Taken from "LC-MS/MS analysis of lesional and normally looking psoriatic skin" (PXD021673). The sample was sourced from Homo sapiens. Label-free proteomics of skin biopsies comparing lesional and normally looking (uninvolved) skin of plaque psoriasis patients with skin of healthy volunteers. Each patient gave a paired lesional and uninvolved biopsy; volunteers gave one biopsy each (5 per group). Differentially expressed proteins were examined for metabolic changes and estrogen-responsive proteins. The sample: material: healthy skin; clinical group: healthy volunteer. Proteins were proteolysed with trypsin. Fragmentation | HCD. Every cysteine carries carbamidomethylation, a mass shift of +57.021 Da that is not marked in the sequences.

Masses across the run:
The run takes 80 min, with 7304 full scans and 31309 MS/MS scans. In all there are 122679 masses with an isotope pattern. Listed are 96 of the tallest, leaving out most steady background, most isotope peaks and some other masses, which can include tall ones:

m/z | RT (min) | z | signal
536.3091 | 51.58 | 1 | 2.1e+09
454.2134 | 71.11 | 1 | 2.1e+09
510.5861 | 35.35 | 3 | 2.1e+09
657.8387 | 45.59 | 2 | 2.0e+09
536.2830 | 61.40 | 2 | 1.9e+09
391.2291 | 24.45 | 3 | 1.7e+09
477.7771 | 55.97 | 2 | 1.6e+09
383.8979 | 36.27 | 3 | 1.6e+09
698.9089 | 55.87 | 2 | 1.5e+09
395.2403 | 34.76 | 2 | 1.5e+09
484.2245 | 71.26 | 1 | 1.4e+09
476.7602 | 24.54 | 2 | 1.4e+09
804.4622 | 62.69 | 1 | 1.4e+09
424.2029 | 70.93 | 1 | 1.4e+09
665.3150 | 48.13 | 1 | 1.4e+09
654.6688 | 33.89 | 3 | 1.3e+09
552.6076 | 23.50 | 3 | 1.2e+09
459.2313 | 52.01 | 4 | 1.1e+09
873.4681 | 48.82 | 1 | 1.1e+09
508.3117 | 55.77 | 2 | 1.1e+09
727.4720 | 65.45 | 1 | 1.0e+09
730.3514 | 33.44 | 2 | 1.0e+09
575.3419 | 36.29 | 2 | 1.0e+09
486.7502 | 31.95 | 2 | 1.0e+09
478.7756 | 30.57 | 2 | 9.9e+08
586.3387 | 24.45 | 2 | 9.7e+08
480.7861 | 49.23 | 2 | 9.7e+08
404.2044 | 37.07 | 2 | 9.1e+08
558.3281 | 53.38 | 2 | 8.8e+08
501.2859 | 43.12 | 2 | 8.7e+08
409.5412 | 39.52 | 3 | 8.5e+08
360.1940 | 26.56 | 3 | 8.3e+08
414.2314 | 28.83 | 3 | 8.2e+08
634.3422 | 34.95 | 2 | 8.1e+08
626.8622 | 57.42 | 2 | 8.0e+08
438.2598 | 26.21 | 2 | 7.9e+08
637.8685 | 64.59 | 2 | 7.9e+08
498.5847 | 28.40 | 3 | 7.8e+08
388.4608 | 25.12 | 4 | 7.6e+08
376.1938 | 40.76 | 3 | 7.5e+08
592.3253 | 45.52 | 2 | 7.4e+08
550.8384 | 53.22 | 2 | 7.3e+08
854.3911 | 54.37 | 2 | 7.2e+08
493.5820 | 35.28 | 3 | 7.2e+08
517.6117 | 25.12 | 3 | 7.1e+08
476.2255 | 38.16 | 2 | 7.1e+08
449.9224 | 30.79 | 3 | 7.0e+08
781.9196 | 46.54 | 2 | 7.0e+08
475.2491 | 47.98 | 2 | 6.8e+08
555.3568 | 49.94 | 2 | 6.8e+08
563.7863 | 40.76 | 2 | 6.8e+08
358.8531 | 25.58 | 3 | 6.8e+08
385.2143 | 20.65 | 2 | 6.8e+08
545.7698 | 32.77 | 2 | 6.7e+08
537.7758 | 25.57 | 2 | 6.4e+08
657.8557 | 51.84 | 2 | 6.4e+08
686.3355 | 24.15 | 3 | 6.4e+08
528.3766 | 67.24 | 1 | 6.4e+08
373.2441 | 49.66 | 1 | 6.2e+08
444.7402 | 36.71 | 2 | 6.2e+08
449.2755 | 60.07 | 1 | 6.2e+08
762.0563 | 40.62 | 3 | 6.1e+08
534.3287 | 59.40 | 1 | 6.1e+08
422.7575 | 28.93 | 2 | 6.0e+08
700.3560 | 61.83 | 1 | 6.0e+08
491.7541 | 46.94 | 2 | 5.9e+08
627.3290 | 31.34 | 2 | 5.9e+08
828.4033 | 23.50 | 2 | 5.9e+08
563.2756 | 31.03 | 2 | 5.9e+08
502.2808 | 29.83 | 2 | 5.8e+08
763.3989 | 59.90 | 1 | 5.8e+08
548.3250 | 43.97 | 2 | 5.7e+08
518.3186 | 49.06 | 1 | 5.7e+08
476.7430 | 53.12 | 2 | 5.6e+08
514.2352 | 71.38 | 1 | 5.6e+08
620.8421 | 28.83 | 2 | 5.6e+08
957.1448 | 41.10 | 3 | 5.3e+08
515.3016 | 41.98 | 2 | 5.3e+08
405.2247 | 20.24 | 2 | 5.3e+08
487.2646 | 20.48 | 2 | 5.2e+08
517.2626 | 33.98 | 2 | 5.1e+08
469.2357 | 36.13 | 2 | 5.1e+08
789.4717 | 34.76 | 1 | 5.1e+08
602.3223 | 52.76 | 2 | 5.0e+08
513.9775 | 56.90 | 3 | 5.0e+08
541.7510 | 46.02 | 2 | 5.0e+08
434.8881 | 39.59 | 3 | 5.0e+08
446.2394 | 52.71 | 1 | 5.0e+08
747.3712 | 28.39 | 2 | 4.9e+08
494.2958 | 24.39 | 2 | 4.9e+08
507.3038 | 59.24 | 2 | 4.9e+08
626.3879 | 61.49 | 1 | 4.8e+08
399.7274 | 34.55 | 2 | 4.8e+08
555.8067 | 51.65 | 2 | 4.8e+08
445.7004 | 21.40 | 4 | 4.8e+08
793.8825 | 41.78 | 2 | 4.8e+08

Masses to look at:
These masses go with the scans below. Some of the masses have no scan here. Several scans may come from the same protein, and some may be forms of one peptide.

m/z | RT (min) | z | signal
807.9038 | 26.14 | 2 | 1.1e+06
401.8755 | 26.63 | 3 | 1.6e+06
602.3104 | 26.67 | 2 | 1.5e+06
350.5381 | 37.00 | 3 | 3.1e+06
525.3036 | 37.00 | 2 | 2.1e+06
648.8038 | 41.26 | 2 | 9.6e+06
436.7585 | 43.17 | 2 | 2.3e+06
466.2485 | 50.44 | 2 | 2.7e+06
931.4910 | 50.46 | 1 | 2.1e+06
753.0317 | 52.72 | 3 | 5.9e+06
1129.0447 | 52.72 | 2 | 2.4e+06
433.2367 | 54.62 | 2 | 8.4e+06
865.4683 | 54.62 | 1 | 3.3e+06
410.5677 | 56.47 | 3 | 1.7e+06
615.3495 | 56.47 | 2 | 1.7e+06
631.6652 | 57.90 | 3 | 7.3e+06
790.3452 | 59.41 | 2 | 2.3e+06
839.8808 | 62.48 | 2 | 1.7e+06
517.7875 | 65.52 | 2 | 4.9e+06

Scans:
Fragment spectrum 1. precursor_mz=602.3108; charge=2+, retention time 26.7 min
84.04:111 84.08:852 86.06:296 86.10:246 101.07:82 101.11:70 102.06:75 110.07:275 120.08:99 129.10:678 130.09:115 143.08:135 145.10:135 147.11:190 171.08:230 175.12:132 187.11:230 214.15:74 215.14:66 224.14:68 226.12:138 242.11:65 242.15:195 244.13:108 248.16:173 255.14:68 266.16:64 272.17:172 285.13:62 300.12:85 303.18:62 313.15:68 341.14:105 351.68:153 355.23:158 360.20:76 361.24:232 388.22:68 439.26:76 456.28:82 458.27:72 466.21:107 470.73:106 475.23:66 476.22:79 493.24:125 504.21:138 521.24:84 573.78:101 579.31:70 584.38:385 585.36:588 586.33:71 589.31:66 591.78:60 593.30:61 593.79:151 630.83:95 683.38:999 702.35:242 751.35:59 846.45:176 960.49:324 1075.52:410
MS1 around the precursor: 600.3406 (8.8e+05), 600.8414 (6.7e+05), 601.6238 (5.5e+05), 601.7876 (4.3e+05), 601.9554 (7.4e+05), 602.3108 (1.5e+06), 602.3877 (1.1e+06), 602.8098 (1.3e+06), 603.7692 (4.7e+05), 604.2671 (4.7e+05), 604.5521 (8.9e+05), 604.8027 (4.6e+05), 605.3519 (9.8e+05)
Fragment matches:
175.12 → y1
272.17 → y2
458.27 → y4
586.33 → y5
683.38 → y6
846.45 → y7
960.49 → y8
1075.52 → y9
244.13 → b2
521.24 → b4
255.14 → y2-NH3
226.12 → b2-H2O
341.14 → b3-NH3
504.21 → b4-NH3
101.11 → a1
493.24 → a4
593.30 → prec-H2O++
593.79 → prec-NH3++
313.15 → PQS internal
476.22 → YPQS internal
84.04 → Q-NH3 immonium
84.08 → K-NH3 immonium
101.07 → Q immonium
Best candidate: KDNYPQSVPR
Chance of being right: 99%

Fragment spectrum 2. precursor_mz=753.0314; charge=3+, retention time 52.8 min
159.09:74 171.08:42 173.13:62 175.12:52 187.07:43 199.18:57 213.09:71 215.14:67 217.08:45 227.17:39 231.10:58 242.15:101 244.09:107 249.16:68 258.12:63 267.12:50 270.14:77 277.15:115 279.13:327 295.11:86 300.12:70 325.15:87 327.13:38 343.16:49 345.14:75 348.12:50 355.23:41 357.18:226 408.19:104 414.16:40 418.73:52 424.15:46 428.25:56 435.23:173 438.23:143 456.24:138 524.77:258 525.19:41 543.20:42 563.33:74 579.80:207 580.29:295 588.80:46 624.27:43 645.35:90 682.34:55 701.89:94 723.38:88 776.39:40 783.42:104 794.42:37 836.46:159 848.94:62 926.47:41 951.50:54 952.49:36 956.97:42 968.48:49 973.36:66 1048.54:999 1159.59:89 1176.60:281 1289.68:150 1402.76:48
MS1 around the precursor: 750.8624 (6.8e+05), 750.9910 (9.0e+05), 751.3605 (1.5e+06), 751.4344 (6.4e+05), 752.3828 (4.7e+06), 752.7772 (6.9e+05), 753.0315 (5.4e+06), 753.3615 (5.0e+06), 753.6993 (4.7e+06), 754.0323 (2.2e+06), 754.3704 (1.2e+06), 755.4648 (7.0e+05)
Fragment matches:
175.12 → y1
435.23 → y3
563.33 → y4
836.46 → y7
418.73 → y7++
1048.54 → y9
524.77 → y9++
1176.60 → y10
588.80 → y10++
1289.68 → y11
645.35 → y11++
1402.76 → y12
701.89 → y12++
783.42 → y13++
848.94 → y14++
956.97 → y16++
244.09 → b3
345.14 → b4
579.80 → y10-H2O++
580.29 → y10-NH3++
327.13 → b4-H2O
414.16 → b5-H2O
543.20 → b6-H2O
187.07 → GE internal
199.18 → LI-CO internal
213.09 → PD internal
217.08 → SE internal
227.17 → LI internal
231.10 → ET internal
242.15 → IQ internal
249.16 → YL-CO internal
267.12 → MY-CO internal
277.15 → YL internal
295.11 → MY internal
300.12 → PDS internal
348.12 → SEM internal
355.23 → LIQ internal
408.19 → MYL internal
424.15 → EMY internal
Best candidate: GGETSEMYLIQPDSSVKPYR
Chance of being right: 99%

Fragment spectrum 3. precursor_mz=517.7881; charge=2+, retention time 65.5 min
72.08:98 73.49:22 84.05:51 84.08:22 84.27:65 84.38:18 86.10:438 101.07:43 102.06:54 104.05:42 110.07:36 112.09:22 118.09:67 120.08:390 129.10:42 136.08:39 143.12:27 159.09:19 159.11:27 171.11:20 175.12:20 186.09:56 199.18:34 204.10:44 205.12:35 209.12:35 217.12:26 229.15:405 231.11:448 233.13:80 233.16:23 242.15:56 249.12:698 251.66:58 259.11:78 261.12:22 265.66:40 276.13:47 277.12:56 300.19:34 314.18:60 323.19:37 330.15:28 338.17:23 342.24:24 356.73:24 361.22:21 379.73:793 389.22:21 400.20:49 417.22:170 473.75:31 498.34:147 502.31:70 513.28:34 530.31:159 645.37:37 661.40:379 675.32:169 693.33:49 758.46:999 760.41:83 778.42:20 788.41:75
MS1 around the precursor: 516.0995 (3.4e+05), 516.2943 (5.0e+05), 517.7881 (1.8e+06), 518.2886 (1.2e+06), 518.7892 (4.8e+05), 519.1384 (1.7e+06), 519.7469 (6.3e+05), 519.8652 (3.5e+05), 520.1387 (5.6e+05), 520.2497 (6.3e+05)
Fragment matches:
229.15 → y2
342.24 → y3
498.34 → y4
661.40 → y5
758.46 → y6
379.73 → y6++
277.12 → b2
693.33 → b5
259.11 → b2-H2O
675.32 → b5-H2O
338.17 → b5-H2O++
788.41 → b6-H2O
102.06 → a1
249.12 → a2
233.13 → PY-CO internal
261.12 → PY internal
417.22 → PYR internal
530.31 → PYRI internal
84.05 → E-H2O immonium
86.10 → L/I immonium
112.09 → R-NH3 immonium
120.08 → F immonium
136.08 → Y immonium
Best candidate: EFPYRIPL
Chance of being right: 99%

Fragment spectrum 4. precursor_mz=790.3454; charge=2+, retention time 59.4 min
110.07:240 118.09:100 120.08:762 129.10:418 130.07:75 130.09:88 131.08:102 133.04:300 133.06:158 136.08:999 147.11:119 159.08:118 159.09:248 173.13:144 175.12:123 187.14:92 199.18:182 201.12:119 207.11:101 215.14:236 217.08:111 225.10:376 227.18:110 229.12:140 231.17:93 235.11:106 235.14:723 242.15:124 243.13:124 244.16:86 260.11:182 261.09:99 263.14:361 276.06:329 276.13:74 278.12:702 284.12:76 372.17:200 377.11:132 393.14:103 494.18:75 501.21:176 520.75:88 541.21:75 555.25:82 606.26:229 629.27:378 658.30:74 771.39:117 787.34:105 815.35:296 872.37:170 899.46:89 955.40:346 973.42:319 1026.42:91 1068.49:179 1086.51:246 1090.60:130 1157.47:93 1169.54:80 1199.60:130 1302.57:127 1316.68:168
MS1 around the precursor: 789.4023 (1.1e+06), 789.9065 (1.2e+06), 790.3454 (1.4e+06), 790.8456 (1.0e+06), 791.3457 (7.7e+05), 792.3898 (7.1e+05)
Fragment matches:
118.09 → y1
278.12 → y2
393.14 → y3
225.10 → b2
372.17 → b3
501.21 → b4
629.27 → b5
815.35 → b6
872.37 → b7
973.42 → b8
1086.51 → b9
1302.57 → b11
260.11 → y2-H2O
955.40 → b8-H2O
1068.49 → b9-H2O
1169.54 → b10-H2O
377.11 → TDC internal
110.07 → H immonium
120.08 → F immonium
133.04 → C(cam) immonium
159.09 → W immonium
Best candidate: SHFEQWGTLTDCV
Chance of being right: 99%

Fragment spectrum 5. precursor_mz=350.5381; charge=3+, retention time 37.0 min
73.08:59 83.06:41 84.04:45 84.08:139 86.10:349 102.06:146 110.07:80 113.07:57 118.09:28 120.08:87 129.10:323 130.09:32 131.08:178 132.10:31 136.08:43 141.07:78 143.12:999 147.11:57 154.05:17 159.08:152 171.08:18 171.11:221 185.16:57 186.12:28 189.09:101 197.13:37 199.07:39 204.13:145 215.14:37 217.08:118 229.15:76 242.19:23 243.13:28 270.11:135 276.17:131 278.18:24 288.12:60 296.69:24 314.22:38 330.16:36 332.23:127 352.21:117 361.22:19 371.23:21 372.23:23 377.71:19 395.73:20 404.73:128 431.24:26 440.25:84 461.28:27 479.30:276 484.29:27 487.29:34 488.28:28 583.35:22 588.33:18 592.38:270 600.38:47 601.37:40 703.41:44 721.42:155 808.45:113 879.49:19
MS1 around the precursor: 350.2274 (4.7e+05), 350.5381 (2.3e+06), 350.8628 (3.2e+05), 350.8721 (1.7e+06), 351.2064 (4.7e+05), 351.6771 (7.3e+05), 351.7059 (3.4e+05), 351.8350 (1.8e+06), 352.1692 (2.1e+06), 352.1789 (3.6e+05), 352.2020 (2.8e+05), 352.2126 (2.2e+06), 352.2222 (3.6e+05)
Fragment matches:
147.11 → y1
204.13 → y2
332.23 → y3
479.30 → y4
592.38 → y5
296.69 → y5++
721.42 → y6
361.22 → y6++
808.45 → y7
404.73 → y7++
879.49 → y8
440.25 → y8++
171.11 → b2
129.10 → y1-H2O
130.09 → y1-NH3
186.12 → y2-H2O
314.22 → y3-H2O
461.28 → y4-H2O
703.41 → y6-H2O
352.21 → y6-H2O++
395.73 → y7-H2O++
431.24 → y8-H2O++
143.12 → a2
131.08 → AS-CO internal
141.07 → AS-H2O internal
159.08 → AS internal
189.09 → SE-CO internal
199.07 → SE-H2O internal
215.14 → EI-CO internal
217.08 → SE internal
243.13 → EI internal
270.11 → ASE-H2O internal
276.17 → FK internal
288.12 → ASE internal
330.16 → SEI internal
84.04 → E-H2O immonium
84.08 → K-NH3 immonium
86.10 → L/I immonium
102.06 → E immonium
120.08 → F immonium
Best candidate: AVASEIFKGK
Chance of being right: 99%

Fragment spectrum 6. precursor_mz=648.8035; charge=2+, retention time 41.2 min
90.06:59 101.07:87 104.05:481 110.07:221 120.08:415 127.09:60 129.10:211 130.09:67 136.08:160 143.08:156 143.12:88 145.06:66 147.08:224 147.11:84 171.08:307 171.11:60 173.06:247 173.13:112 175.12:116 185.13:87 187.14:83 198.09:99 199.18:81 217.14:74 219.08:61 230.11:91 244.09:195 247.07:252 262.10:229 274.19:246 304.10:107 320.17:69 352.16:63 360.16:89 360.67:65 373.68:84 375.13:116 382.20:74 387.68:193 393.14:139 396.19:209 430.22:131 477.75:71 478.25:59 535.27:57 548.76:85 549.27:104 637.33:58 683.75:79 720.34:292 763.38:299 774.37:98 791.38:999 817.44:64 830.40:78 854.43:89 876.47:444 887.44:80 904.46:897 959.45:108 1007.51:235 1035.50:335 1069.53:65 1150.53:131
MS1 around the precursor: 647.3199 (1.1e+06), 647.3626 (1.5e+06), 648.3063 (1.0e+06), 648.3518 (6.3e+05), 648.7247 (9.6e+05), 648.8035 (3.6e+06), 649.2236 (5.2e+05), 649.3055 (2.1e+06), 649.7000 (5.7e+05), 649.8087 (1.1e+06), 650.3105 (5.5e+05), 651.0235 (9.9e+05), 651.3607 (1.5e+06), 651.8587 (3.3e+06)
Fragment matches:
90.06 → y1
147.08 → y2
262.10 → y3
393.14 → y4
320.17 → b2
478.25 → b4
720.34 → b7
360.67 → b7++
791.38 → b8
396.19 → b8++
904.46 → b9
1035.50 → b10
1150.53 → b11
244.09 → y3-H2O
375.13 → y4-H2O
352.16 → b7-NH3++
387.68 → b8-NH3++
887.44 → b9-NH3
763.38 → a8
876.47 → a9
1007.51 → a10
145.06 → DG-CO internal
173.06 → DG internal
185.13 → AL internal
219.08 → MD-CO internal
230.11 → GTA internal
247.07 → MD internal
304.10 → MDG internal
360.16 → LMD internal
104.05 → M immonium
136.08 → Y immonium
Best candidate: YRGTAGNALMDGA
Chance of being right: 99%

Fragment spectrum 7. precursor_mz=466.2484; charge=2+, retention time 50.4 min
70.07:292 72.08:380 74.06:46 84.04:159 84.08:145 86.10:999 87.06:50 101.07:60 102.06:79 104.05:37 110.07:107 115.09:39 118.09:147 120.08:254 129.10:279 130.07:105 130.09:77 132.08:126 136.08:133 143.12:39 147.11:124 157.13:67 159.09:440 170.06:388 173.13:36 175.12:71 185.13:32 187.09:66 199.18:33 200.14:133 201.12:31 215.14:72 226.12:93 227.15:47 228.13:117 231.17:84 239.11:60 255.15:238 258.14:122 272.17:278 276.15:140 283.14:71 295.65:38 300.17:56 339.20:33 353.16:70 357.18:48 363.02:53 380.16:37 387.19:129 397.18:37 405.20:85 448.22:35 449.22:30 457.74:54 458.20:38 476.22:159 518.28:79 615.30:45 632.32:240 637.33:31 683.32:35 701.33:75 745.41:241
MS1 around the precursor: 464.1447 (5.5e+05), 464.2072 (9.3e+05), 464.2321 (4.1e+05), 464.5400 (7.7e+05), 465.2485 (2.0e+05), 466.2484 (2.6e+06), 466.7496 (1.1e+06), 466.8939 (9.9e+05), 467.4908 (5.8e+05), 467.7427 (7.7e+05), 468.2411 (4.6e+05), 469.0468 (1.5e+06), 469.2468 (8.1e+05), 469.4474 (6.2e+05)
Fragment matches:
147.11 → y1
276.15 → y2
405.20 → y3
518.28 → y4
632.32 → y5
745.41 → y6
300.17 → b2
129.10 → y1-H2O
130.09 → y1-NH3
258.14 → y2-H2O
387.19 → y3-H2O
615.30 → y5-NH3
397.18 → b3-NH3
272.17 → a2
457.74 → prec-NH3++
357.18 → NIE internal
84.04 → E-H2O immonium
84.08 → K-NH3 immonium
86.10 → L/I immonium
87.06 → N immonium
102.06 → E immonium
159.09 → W immonium
Best candidate: WLNIEEK
Chance of being right: 99%

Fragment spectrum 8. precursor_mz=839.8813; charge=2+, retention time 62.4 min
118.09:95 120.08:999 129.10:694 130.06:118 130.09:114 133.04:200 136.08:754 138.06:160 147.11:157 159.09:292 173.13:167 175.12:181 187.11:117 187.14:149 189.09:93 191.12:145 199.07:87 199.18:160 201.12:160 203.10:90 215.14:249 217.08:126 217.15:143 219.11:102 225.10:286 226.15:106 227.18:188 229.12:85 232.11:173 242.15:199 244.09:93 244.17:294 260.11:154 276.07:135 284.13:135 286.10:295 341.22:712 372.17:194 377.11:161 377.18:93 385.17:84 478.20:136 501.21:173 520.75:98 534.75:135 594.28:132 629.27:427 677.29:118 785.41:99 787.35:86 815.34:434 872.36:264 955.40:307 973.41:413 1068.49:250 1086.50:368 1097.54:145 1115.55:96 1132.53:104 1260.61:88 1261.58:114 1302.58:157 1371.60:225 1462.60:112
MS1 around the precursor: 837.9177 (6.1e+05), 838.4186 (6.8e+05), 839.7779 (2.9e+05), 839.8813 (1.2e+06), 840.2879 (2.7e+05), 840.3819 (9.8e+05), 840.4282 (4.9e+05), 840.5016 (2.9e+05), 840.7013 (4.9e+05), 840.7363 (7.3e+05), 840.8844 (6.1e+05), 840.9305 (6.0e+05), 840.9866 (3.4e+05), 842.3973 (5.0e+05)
Against scan 4, the neutral mass is about 99.07 Da heavier. The peaks in common include that scan's b4, b5, b6, b7, b8, b9, b11 and y1. Moved by the same mass: scan 4's y2 to 377.18 (y3 here).
Fragment matches:
118.09 → y1
217.15 → y2
377.18 → y3
225.10 → b2
372.17 → b3
501.21 → b4
629.27 → b5
815.34 → b6
872.36 → b7
973.41 → b8
1086.50 → b9
594.28 → b10++
1302.58 → b11
1462.60 → b12
787.35 → y13-H2O++
955.40 → b8-H2O
478.20 → b8-H2O++
1068.49 → b9-H2O
534.75 → b9-H2O++
187.14 → TL-CO internal
189.09 → TD-CO internal
199.07 → TD-H2O internal
215.14 → TL internal
217.08 → TD internal
232.11 → CV-CO internal
260.11 → CV internal
276.07 → DC internal
377.11 → TDC internal
120.08 → F immonium
133.04 → C(cam) immonium
159.09 → W immonium
Best candidate: SHFEQWGTLTDCVV
Chance of being right: 99%

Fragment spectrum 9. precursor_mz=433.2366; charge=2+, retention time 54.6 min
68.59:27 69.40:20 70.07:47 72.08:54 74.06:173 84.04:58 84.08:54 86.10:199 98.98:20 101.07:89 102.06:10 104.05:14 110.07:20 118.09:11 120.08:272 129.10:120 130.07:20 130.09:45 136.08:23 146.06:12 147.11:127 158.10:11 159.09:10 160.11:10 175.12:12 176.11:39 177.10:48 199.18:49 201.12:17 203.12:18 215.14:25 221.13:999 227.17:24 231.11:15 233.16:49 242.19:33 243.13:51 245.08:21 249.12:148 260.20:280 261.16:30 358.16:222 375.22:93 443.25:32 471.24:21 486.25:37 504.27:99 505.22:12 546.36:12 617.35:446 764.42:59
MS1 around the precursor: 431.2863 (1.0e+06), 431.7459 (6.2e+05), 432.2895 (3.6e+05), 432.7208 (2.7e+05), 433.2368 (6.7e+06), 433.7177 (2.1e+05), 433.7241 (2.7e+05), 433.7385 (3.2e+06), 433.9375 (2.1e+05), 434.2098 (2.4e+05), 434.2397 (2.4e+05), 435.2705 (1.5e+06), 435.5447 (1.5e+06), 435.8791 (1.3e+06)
Fragment matches:
147.11 → y1
260.20 → y2
375.22 → y3
504.27 → y4
617.35 → y5
764.42 → y6
249.12 → b2
129.10 → y1-H2O
130.09 → y1-NH3
242.19 → y2-H2O
486.25 → y4-H2O
231.11 → b2-H2O
74.06 → a1
221.13 → a2
215.14 → LE-CO internal
233.16 → FL-CO internal
243.13 → LE internal
245.08 → ED internal
261.16 → FL internal
358.16 → LED internal
471.24 → LEDL internal
84.04 → E-H2O immonium
84.08 → K-NH3 immonium
86.10 → L/I immonium
102.06 → E immonium
120.08 → F immonium
Best candidate: TFLEDLK
Chance of being right: 98%

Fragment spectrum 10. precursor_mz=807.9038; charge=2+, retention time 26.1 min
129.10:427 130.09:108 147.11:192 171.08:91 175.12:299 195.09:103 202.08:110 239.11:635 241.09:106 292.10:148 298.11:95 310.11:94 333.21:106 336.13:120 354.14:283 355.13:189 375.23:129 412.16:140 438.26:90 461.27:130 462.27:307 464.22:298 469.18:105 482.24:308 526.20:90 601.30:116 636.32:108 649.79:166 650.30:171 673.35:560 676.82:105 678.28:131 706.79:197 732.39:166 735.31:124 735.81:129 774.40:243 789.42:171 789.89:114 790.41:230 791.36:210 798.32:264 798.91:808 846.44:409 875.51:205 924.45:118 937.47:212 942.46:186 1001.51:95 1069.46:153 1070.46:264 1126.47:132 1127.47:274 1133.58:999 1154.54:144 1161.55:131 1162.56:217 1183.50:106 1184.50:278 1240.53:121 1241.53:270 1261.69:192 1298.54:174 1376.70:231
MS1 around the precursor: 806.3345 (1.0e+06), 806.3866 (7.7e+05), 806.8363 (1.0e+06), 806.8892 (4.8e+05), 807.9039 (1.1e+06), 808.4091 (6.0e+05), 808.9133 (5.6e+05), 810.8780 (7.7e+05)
Fragment matches:
147.11 → y1
333.21 → y3
461.27 → y4
673.35 → y6
774.40 → y7
937.47 → y8
1133.58 → y10
1261.69 → y11
1376.70 → y12
239.11 → b2
354.14 → b3
482.24 → b4
942.46 → b8
1154.54 → b10
129.10 → y1-H2O
130.09 → y1-NH3
336.13 → b3-H2O
464.22 → b4-H2O
924.45 → b8-H2O
676.82 → b12-NH3++
798.91 → prec-H2O++
Best candidate: HTDKPVYTPDQSVK
Chance of being right: 90%

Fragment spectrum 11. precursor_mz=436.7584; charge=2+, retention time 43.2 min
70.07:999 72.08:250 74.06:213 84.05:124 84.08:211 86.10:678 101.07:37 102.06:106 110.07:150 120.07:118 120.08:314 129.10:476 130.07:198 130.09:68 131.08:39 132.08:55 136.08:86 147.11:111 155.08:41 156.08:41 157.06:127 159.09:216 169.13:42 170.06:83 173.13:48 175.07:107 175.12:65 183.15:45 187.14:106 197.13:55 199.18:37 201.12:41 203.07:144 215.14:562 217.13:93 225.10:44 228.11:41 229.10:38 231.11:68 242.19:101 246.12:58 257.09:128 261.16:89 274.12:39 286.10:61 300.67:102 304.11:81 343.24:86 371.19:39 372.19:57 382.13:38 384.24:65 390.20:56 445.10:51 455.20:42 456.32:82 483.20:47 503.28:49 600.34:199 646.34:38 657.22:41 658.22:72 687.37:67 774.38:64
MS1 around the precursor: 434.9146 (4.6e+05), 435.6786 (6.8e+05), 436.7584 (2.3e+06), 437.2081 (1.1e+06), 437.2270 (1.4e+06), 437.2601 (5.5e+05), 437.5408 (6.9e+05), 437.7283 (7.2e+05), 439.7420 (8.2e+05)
Fragment matches:
215.14 → y2
343.24 → y3
456.32 → y4
203.07 → b2
304.11 → b3
197.13 → y2-H2O
384.24 → y7-H2O++
286.10 → b3-H2O
175.07 → a2
70.07 → P immonium
72.08 → V immonium
74.06 → T immonium
84.08 → K-NH3 immonium
86.10 → L/I immonium
Best candidate: SDTLIKPV
Chance of being right: 98%

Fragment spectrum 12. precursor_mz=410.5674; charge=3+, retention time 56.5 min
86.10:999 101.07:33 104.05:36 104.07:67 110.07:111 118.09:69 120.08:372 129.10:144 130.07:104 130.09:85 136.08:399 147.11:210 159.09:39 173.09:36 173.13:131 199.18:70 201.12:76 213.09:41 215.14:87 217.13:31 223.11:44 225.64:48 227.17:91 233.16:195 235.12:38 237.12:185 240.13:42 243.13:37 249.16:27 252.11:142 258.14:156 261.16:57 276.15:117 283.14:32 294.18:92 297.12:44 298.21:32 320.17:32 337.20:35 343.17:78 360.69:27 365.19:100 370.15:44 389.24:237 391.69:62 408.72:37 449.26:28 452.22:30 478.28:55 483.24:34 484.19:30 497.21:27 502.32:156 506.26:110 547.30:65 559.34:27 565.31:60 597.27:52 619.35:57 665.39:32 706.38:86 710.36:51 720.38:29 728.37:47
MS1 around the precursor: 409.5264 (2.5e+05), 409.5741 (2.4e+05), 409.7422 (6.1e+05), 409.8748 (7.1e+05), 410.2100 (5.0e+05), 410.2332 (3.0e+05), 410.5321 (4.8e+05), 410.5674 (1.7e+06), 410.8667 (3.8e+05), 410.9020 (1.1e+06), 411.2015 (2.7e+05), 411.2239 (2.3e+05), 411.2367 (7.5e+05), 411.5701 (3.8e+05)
Fragment matches:
147.11 → y1
276.15 → y2
389.24 → y3
502.32 → y4
665.39 → y5
252.11 → b3
365.19 → b4
478.28 → b5
565.31 → b6
728.37 → b7
129.10 → y1-H2O
130.09 → y1-NH3
258.14 → y2-H2O
547.30 → b6-H2O
710.36 → b7-H2O
337.20 → a4
173.13 → LS-CO internal
199.18 → IL-CO internal
201.12 → LS internal
215.14 → LE-CO internal
227.17 → IL internal
243.13 → LE internal
86.10 → L/I immonium
110.07 → H immonium
136.08 → Y immonium
Best candidate: GGHILSYLLEK
Chance of being right: 98%

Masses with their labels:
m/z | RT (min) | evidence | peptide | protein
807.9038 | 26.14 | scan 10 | HTDKPVYTPDQSVK | C5
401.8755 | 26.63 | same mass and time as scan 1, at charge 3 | KDNYPQSVPR | MYO1C
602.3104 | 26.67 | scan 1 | KDNYPQSVPR | MYO1C
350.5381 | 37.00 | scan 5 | AVASEIFKGK | MYO1C
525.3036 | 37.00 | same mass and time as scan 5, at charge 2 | AVASEIFKGK | MYO1C
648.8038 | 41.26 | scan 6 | YRGTAGNALMDGA | FGB
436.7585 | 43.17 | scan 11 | SDTLIKPV | A2ML1
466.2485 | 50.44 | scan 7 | WLNIEEK | C5
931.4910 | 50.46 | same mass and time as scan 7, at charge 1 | WLNIEEK | C5
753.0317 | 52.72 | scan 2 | GGETSEMYLIQPDSSVKPYR | FGB
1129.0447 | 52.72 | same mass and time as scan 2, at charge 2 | GGETSEMYLIQPDSSVKPYR | FGB
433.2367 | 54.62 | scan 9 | TFLEDLK | C1QBP (or a close relative)
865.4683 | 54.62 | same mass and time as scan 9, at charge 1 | TFLEDLK | C1QBP (or a close relative)
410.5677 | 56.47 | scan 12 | GGHILSYLLEK | MYO1C (or a close relative)
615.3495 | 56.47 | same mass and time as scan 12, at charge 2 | GGHILSYLLEK | MYO1C (or a close relative)
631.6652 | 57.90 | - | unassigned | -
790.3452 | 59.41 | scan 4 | SHFEQWGTLTDCV | HNRNPA1 (or a close relative)
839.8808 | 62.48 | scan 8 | SHFEQWGTLTDCVV | HNRNPA1 (or a close relative)
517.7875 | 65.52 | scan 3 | EFPYRIPL | C5

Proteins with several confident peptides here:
- Scans 1, 5 and 12: 3 peptides of Unconventional myosin-Ic (MYO1C, O00159). These scans cover residues 214-224 and 875-894 of its 1063 residues. 1 of the peptides could also come from a close relative.
- Scans 2 and 6: 2 peptides of Fibrinogen beta chain (FGB, P02675). These scans cover residues 248-267 and 375-387 of its 491 residues.
- Scans 3, 7 and 10: 3 peptides of Complement C5 (C5, P01031). These scans cover residues 129-142, 560-566 and 958-965 of its 1676 residues.
- Scans 4 and 8: 2 peptides of Heterogeneous nuclear ribonucleoprotein A1 (HNRNPA1, P09651). These scans cover residues 32-45 of its 372 residues. Each could also come from a close relative.